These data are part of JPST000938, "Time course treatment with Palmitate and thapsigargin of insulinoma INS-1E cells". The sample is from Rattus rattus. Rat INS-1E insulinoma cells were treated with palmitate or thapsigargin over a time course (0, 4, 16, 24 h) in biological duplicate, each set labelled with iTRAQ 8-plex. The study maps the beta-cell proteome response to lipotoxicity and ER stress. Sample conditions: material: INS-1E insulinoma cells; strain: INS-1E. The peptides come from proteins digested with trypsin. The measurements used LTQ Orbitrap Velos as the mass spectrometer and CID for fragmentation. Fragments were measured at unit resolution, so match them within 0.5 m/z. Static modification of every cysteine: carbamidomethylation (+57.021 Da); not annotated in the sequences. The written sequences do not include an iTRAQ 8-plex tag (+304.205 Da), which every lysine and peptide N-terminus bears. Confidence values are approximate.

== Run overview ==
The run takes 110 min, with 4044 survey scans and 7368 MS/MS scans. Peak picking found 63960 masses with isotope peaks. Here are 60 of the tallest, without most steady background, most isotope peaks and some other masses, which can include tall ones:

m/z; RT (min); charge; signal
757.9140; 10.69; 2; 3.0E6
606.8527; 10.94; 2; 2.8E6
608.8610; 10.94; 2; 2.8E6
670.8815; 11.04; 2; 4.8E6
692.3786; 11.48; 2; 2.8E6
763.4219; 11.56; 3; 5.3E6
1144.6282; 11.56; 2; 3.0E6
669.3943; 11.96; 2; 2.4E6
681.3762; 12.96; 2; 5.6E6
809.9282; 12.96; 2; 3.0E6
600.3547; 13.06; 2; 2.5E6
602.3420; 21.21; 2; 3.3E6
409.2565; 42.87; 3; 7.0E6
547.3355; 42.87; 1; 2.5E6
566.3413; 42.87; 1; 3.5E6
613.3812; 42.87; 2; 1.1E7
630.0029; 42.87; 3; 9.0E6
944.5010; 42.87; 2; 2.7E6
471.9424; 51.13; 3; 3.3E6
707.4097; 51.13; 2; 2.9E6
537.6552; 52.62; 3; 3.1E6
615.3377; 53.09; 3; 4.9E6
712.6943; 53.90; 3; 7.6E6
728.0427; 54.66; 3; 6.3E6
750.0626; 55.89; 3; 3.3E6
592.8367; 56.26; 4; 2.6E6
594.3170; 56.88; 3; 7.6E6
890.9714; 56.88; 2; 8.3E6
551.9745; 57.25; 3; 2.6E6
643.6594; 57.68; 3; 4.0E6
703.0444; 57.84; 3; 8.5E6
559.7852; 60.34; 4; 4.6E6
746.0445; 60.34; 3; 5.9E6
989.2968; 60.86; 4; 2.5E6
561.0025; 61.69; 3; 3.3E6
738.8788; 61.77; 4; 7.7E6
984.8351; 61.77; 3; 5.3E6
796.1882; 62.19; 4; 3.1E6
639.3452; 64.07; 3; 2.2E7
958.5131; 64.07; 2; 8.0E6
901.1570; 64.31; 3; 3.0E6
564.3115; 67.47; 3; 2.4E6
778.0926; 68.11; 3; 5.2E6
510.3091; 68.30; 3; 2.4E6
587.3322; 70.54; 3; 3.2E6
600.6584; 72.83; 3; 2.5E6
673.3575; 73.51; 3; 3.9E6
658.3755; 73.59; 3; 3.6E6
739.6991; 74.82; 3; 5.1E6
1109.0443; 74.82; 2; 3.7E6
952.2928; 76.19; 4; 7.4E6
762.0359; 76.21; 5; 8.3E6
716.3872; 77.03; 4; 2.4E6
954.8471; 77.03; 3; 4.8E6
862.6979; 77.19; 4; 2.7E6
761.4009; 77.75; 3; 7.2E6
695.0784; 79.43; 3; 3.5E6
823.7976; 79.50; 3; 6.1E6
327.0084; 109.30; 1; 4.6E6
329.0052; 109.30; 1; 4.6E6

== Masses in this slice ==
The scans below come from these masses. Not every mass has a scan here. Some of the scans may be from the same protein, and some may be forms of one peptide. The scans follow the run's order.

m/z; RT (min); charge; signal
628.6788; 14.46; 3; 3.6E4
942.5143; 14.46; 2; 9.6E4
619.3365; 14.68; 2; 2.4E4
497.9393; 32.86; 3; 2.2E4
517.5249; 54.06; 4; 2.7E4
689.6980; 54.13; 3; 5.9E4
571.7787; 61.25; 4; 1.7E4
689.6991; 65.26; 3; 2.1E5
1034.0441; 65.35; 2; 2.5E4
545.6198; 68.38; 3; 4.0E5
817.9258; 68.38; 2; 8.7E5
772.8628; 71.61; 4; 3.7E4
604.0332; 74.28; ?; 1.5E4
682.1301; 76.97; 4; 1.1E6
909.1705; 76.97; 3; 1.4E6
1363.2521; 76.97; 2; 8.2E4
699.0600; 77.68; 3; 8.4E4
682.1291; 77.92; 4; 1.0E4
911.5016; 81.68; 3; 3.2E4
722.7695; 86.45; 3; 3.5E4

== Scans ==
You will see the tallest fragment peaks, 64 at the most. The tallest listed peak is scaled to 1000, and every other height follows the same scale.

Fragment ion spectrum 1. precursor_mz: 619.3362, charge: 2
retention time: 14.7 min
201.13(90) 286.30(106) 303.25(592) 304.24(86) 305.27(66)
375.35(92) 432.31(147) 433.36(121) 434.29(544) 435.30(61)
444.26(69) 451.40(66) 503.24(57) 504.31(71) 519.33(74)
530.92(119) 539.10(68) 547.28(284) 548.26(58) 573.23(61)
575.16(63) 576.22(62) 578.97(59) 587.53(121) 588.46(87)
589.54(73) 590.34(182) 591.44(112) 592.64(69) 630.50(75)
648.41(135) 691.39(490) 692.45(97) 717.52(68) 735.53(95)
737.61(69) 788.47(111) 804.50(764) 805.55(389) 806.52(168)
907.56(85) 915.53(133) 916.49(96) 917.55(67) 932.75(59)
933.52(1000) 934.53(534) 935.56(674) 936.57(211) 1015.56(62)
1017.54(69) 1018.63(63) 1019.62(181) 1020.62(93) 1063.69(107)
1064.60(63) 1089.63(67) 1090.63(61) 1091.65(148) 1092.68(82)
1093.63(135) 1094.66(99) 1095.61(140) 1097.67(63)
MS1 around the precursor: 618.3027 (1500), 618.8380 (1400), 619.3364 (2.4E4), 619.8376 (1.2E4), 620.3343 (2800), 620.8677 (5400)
Proposed peptide: ELTSAEQR [99%]
From: Golgin B1 (Golgb1, G3V6A8, Rattus norvegicus)
Assignments:
y7: 804.50
b6: 935.56
y2: 303.25
b1: 434.29
y6: 691.39
y7 13C: 805.55
b2: 547.28
b6 13C: 936.57
y5: 590.34
b5: 806.52
y3: 432.31
b3: 648.41
b5-H2O: 788.47
b7: 1063.69
y2-NH3: 286.30
y6 13C: 692.45
b4: 735.53
a6: 907.56
b3-H2O: 630.50
a2: 519.33
b4-H2O: 717.52
b7 13C: 1064.60
b1 13C: 435.30
y5-NH3: 573.23
b2 13C: 548.26
y4: 503.24

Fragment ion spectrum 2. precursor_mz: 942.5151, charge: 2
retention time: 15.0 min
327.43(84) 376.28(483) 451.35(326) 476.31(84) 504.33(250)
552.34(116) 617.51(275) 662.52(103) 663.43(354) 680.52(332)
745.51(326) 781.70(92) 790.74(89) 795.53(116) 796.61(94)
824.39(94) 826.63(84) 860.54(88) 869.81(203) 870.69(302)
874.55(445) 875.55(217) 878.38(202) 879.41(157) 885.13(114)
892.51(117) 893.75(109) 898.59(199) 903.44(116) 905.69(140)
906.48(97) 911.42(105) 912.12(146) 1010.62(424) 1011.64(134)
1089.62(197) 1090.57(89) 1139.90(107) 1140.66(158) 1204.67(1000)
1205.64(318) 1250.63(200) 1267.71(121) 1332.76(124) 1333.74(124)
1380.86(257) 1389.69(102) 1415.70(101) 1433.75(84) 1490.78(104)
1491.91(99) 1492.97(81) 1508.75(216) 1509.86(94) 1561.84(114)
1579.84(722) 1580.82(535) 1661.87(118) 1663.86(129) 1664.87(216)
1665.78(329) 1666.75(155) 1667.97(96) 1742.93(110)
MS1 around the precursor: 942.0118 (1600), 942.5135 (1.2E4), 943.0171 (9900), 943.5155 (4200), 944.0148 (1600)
Proposed peptide: AQLQESQDQTK [99%]
From: Golgin B1 (Golgb1, G3V6A8, Rattus norvegicus)
Assignments:
b8: 1204.67
b1: 376.28
b5: 874.55
y6: 1010.62
y3-NH3: 663.43
y3: 680.52
b4: 745.51
y1: 451.35
b8 13C: 1205.64
b3: 617.51
y9: 1380.86
b2: 504.33
b5 13C: 875.55
y10: 1508.75
y8-NH3: 1250.63
b7: 1089.62
y6 13C: 1011.64
b9: 1332.76
b9 13C: 1333.74
y8: 1267.71
y2: 552.34
y4: 795.53
y3-H2O: 662.52
b10-H2O: 1415.70
y10 13C: 1509.86
b7 13C: 1090.57
b10: 1433.75
a2: 476.31

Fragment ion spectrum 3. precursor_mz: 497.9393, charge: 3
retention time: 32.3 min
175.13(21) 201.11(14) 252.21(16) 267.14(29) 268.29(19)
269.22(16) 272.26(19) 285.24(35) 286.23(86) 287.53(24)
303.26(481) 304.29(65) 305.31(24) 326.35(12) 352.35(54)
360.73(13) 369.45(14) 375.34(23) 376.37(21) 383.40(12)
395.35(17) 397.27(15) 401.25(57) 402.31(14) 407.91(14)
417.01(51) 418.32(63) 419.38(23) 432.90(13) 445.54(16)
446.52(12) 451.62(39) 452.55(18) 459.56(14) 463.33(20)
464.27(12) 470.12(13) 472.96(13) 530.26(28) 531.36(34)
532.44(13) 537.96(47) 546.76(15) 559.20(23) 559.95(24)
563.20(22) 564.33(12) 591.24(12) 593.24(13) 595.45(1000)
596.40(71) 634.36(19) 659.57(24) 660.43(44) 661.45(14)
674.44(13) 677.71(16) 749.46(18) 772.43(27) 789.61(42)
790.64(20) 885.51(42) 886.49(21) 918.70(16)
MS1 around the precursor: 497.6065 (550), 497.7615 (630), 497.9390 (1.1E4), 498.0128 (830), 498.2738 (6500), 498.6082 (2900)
Proposed peptide: LLEEERDQR [99%]
From: Golgin B1 (Golgb1, G3V6A8, Rattus norvegicus)
Assignments:
b7(2+): 595.45
y2: 303.26
y2-NH3: 286.23
y3-NH3: 401.25
y5(2+): 352.35
y6(2+): 417.01
b3: 660.43
b4: 789.61
y2-H2O: 285.24
b2: 531.36
b8(2+): 659.57
y1: 175.13
b4 13C: 790.64
y3-NH3 13C: 402.31
b3 13C: 661.45
b2 13C: 532.44

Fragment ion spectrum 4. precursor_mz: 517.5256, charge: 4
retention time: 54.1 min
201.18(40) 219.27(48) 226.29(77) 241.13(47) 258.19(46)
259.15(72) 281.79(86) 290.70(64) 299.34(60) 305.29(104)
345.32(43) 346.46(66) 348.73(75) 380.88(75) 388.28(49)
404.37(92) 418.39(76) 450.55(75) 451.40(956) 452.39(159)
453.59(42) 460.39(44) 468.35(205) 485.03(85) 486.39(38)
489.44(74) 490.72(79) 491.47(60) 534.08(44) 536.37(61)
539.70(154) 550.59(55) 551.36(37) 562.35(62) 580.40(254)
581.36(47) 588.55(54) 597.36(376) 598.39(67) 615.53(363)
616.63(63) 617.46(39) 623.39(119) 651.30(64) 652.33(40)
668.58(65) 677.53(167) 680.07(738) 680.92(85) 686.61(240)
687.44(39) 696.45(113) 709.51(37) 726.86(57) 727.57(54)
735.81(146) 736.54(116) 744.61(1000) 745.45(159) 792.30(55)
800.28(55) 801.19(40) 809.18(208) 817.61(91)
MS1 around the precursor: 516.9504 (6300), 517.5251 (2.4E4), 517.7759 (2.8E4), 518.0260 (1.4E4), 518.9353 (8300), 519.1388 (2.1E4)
Proposed peptide: YEVFRTEEEEK [99%]
From: Ubiquitin carboxyl-terminal hydrolase isozyme L3 (Uchl3, Q91Y78, Rattus norvegicus)
Assignments:
b9(2+): 744.61
y1: 451.40
b8(2+): 680.07
b2: 597.36
b7(2+): 615.53
y2: 580.40
y8(2+): 686.61
b10(2+): 809.18
b1: 468.35
y8-H2O(2+): 677.53
y1 13C: 452.39
b3: 696.45
b2 13C: 598.39
y2-H2O: 562.35
y2 13C: 581.36
y3: 709.51

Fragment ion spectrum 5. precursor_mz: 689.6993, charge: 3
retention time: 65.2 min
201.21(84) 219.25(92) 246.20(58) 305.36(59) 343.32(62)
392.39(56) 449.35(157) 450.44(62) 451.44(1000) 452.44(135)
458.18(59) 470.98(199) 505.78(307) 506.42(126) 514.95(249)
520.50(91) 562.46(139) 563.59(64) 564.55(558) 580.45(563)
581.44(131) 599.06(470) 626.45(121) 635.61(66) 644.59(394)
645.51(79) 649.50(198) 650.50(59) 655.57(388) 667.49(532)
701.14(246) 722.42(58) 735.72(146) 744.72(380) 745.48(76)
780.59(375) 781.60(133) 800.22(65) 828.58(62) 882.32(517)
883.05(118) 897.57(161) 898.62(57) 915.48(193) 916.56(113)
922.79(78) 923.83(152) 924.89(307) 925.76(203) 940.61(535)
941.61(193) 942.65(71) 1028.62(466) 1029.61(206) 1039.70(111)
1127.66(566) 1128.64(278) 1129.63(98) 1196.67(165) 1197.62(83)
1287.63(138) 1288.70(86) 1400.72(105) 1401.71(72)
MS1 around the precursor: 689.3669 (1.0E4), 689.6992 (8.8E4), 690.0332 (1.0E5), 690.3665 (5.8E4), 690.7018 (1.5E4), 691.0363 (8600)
Proposed peptide: SSFSDSLVCISEK [99%]
From: Crystallin beta-gamma domain containing 3 (Crybg3, M0RDY6, Rattus norvegicus)
Assignments:
y1: 451.44
b8: 1127.66
y2: 580.45
b8(2+): 564.55
y5: 940.61
y3: 667.49
b7: 1028.62
b9(2+): 644.59
b11(2+): 744.72
y4: 780.59
b7-H2O(2+): 505.78
b8 13C: 1128.64
b7(2+): 514.95
b10(2+): 701.14
b7 13C: 1029.61
y5(2+): 470.98
y3-H2O: 649.50
y5 13C: 941.61
b6: 915.48
b6-H2O: 897.57
b6-H2O(2+): 449.35
b11-H2O(2+): 735.72
y2-H2O: 562.46
b9: 1287.63
y1 13C: 452.44
y4 13C: 781.60
y2 13C: 581.44
b3: 626.45
b6 13C: 916.56
y6: 1039.70
b10: 1400.72
y6(2+): 520.50
b9 13C: 1288.70
b10 13C: 1401.71
b9-H2O(2+): 635.61
b12-H2O(2+): 800.22
y2-H2O 13C: 563.59
b5: 828.58
b6(2+): 458.18
b6-H2O 13C: 898.62
b1: 392.39

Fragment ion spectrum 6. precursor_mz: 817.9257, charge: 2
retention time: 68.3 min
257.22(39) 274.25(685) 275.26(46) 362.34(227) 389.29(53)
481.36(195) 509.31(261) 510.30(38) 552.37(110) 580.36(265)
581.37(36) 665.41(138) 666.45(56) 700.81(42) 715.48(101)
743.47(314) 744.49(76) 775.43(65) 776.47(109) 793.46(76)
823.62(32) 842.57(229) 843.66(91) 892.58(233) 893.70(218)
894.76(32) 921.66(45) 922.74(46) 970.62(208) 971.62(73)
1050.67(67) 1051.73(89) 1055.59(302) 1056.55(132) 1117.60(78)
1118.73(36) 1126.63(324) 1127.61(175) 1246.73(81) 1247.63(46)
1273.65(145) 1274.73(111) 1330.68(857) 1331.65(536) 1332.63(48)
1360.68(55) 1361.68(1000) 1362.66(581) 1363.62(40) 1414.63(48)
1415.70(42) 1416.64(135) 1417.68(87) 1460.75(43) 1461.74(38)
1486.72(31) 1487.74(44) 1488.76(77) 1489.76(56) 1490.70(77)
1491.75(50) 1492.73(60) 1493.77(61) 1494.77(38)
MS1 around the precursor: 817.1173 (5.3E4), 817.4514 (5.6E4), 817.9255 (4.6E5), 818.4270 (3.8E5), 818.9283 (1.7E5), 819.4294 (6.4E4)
Proposed peptide: GFAYVQFEDVR [99%]
From: Serine and arginine rich splicing factor 10 (Srsf10, A0A8I6A795, Rattus norvegicus)
Assignments:
b9: 1361.68
y2: 274.25
b9 13C: 1362.66
y9: 1126.63
b4: 743.47
y8: 1055.59
b3: 580.36
b2: 509.31
y7: 892.58
b5: 842.57
b1: 362.34
b6: 970.62
a2: 481.36
y9 13C: 1127.61
y10: 1273.65
y5: 665.41
y8 13C: 1056.55
y10 13C: 1274.73
a3: 552.37
y6-NH3: 776.47
a4: 715.48
b5 13C: 843.66
b8: 1246.73
b7: 1117.60
b4 13C: 744.49
y6: 793.46
b6 13C: 971.62
y6-H2O: 775.43
y5 13C: 666.45
y3: 389.29
b8 13C: 1247.63
b10: 1460.75
y2-NH3: 257.22
b2 13C: 510.30
b10 13C: 1461.74
b3 13C: 581.37
b7 13C: 1118.73

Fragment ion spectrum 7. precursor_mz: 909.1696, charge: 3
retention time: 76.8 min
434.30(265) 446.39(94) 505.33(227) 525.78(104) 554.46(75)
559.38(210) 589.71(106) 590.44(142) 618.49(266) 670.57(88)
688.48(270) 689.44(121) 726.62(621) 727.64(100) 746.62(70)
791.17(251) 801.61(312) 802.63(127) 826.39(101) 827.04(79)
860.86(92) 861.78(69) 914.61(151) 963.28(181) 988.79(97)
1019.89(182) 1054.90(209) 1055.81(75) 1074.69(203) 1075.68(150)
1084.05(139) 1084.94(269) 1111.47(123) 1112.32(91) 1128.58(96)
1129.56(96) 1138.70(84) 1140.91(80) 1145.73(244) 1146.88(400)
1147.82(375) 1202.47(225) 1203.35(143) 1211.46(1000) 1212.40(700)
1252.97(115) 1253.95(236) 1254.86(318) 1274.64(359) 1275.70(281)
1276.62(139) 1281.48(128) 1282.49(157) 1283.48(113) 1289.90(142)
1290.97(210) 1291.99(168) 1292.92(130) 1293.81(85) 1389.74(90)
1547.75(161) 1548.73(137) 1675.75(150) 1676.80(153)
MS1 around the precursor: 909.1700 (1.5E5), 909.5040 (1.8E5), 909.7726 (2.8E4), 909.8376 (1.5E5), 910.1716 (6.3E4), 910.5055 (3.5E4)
Proposed peptide: EAIKGAGTDEACLIEILASR [99%]
From: Annexin (Anxa11, F7FLB7, Rattus norvegicus)
Assignments:
b9(2+): 726.62
y19(2+): 1146.88
y11: 1274.64
y7: 801.61
y11 13C: 1275.70
y6: 688.48
b3: 618.49
b1: 434.30
b10(2+): 791.17
y10: 1145.73
b2: 505.33
y5: 559.38
y17(2+): 1054.90
y9: 1074.69
b14(2+): 1019.89
b13(2+): 963.28
y14: 1547.75
y8: 914.61
y9 13C: 1075.68
a3: 590.44
b15(2+): 1084.05
y14 13C: 1548.73
y7 13C: 802.63
y18(2+): 1111.47
y6 13C: 689.44
b11(2+): 826.39
y4: 446.39
y12: 1389.74
b16(2+): 1140.91
b5(2+): 554.46

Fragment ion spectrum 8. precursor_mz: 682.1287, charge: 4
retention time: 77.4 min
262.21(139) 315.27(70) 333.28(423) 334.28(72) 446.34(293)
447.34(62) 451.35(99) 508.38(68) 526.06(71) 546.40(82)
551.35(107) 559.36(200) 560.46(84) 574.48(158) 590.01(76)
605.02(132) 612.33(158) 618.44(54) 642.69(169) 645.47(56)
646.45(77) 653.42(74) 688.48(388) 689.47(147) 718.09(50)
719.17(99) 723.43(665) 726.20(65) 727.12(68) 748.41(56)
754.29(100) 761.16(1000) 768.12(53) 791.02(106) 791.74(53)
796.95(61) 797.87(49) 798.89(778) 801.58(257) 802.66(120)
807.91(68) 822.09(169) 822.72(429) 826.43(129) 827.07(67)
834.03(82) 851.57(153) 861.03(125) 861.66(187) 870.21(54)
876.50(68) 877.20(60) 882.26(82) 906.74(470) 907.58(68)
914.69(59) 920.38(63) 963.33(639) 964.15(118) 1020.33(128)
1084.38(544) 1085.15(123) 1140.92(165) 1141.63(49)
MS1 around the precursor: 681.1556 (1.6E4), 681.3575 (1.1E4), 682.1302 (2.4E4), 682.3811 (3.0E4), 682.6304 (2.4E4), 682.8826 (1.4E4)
Same neutral mass as scan 7, in a different charge state. Shared peaks include scan 7's b13(2+), b15(2+), b16(2+), y4, y5, y6, y7 and y8.
Proposed peptide: EAIKGAGTDEACLIEILASR [99%]
From: Annexin (Anxa11, F7FLB7, Rattus norvegicus)
Assignments:
b13(2+): 963.33
b15(2+): 1084.38
b12(2+): 906.74
y3: 333.28
y6: 688.48
y4: 446.34
y7: 801.58
y5: 559.36
b16(2+): 1140.92
y6 13C: 689.47
y2: 262.21
b11(2+): 826.43
y7 13C: 802.66
b10(2+): 791.02
y5 13C: 560.46
b6(2+): 590.01
b4(2+): 526.06
y3-H2O: 315.27
y4 13C: 447.34
y8: 914.69
b3: 618.44

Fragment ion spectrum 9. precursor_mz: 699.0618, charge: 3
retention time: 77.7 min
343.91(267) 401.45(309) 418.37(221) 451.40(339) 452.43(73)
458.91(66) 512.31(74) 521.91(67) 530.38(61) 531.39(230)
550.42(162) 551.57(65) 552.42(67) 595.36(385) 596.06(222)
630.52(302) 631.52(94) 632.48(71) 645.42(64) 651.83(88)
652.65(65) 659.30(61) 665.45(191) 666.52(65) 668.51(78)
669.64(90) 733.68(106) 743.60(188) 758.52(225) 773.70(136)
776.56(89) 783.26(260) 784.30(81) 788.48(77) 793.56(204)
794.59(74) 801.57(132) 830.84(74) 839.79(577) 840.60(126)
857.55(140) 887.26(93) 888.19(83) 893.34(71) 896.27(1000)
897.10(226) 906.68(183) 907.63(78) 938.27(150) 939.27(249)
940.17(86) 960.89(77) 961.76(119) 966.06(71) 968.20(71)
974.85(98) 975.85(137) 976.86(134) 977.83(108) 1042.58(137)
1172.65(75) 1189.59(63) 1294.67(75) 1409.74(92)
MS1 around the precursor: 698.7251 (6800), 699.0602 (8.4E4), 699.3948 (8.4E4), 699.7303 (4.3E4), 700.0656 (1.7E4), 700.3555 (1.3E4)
Proposed peptide: LLVLYSGEDDELLRR [99%]
From: Protein unc-45 homolog A (Unc45a, Q32PZ3, Rattus norvegicus)
Assignments:
y14(2+): 839.79
y10(2+): 595.36
y6(2+): 401.45
b3: 630.52
y13(2+): 783.26
b2: 531.39
b1: 418.37
b4: 743.60
b5: 906.68
y6: 801.57
y12(2+): 733.68
b3 13C: 631.52
b10: 1409.74
b5 13C: 907.63
b9: 1294.67
y10-NH3: 1172.65
y7(2+): 458.91
y10: 1189.59

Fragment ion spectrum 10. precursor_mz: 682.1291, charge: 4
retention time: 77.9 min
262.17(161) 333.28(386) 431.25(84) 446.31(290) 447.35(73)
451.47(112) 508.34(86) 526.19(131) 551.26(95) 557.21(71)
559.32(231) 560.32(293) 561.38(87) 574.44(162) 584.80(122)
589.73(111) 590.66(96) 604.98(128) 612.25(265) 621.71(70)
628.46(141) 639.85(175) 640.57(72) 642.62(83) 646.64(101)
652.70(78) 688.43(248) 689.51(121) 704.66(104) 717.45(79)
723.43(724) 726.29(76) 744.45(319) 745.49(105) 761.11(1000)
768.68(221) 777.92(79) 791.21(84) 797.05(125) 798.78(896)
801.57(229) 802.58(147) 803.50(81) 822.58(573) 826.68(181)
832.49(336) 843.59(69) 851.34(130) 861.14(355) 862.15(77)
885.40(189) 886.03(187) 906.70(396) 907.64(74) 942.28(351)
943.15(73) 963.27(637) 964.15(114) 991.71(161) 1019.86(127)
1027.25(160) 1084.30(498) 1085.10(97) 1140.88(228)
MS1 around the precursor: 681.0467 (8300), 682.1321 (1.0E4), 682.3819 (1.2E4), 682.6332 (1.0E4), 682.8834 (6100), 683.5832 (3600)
The same neutral mass as scan 7, in a different charge state. The peaks in common include scan 7's b13(2+), b14(2+), b15(2+), b16(2+), y4, y5, y6 and y7.
Proposed peptide: EAIKGAGTDEACLIEILASR [99%]
From: Annexin (Anxa11, F7FLB7, Rattus norvegicus)
Assignments:
b13(2+): 963.27
b15(2+): 1084.30
b12(2+): 906.70
y3: 333.28
y4: 446.31
y6: 688.43
y5: 559.32
y7: 801.57
b16(2+): 1140.88
b11(2+): 826.68
y2: 262.17
y7 13C: 802.58
b4(2+): 526.19
b14(2+): 1019.86
y6 13C: 689.51
b10(2+): 791.21
y4 13C: 447.35

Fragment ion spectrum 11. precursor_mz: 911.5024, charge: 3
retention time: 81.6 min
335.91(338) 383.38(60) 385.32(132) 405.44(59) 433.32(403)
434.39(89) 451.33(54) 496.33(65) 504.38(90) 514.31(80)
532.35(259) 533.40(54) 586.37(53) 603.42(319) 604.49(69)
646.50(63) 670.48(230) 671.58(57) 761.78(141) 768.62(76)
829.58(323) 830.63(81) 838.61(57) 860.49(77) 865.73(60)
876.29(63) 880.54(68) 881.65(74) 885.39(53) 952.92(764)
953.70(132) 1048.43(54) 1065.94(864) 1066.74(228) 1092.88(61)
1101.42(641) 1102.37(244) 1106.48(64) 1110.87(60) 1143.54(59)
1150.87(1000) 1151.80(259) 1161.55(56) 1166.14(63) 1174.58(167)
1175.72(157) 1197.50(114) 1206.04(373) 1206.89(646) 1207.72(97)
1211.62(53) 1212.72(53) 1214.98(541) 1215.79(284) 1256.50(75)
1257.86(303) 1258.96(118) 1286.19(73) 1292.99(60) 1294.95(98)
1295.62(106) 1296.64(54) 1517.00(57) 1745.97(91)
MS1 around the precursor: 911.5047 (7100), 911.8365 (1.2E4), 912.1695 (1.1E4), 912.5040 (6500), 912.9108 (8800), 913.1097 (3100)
Proposed peptide: QVAPEPGVEVTFYLLDREPLR [90%]
From: Tyrosine-protein kinase (Jak1, A6JRN2, Rattus norvegicus)
Assignments:
y20(2+): 1150.87
y18(2+): 1065.94
y16(2+): 952.92
y19(2+): 1101.42
b1: 433.32
y5(2+): 335.91
b5: 829.58
b3: 603.42
b2: 532.35
y5: 670.48
b18(2+) or y9: 1174.58
y12(2+) or y20-H2O(3+): 761.78
y3: 385.32
a2: 504.38
b1 13C: 434.39
b5 13C: 830.63
y4: 514.31
b3 13C: 604.49
y7-H2O: 880.54
y4-H2O: 496.33
a1: 405.44
y5 13C: 671.58
b2 13C: 533.40
b9: 1211.62
b3-NH3: 586.37

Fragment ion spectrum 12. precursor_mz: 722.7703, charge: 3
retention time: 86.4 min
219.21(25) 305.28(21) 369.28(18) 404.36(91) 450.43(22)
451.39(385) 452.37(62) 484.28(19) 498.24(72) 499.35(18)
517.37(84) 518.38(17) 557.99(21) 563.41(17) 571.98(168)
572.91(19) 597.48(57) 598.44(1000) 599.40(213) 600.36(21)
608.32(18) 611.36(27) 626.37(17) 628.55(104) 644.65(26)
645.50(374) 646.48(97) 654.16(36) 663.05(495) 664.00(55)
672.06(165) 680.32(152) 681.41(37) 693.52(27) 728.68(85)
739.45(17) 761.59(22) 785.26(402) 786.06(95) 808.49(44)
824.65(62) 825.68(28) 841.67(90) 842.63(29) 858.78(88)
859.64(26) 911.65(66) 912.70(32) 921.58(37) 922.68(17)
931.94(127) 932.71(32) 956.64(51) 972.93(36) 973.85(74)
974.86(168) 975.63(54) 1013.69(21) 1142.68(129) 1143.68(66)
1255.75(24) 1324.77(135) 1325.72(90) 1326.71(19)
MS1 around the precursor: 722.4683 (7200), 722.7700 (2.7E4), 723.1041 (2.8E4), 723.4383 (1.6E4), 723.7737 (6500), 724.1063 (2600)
Proposed peptide: unknown

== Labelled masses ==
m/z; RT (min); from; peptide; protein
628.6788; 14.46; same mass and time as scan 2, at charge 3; AQLQESQDQTK; Golgb1
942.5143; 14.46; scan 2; AQLQESQDQTK; Golgb1
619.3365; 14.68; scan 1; ELTSAEQR; Golgb1
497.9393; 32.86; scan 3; LLEEERDQR; Golgb1
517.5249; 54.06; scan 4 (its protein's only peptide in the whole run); YEVFRTEEEEK; Uchl3 (rests on one peptide)
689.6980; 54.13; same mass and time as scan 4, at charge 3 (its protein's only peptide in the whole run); YEVFRTEEEEK; Uchl3 (rests on one peptide)
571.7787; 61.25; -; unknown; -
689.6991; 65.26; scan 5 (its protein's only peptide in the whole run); SSFSDSLVCISEK; Crybg3 (rests on one peptide)
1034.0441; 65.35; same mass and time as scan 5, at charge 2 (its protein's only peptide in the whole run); SSFSDSLVCISEK; Crybg3 (rests on one peptide)
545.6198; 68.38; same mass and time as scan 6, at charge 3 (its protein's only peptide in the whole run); GFAYVQFEDVR; Srsf10 (rests on one peptide)
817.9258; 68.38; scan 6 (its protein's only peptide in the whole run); GFAYVQFEDVR; Srsf10 (rests on one peptide)
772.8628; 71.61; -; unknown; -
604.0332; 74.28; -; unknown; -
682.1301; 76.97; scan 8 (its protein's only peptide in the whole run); EAIKGAGTDEACLIEILASR; Anxa11 (rests on one peptide)
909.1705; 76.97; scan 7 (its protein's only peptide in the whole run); EAIKGAGTDEACLIEILASR; Anxa11 (rests on one peptide)
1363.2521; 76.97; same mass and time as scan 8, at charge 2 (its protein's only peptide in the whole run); EAIKGAGTDEACLIEILASR; Anxa11 (rests on one peptide)
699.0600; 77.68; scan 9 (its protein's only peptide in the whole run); LLVLYSGEDDELLRR; Unc45a (rests on one peptide)
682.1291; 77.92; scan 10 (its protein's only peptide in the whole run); EAIKGAGTDEACLIEILASR; Anxa11 (rests on one peptide)
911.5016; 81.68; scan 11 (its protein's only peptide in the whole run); QVAPEPGVEVTFYLLDREPLR; Jak1 (rests on one peptide)
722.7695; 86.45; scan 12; unknown; -

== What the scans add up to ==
- Scans 1, 2 and 3: 3 peptides of Golgin B1 (Golgb1, G3V6A8, Rattus norvegicus). These scans cover residues 287-294, 2888-2898 and 3125-3133 of its 3228 residues.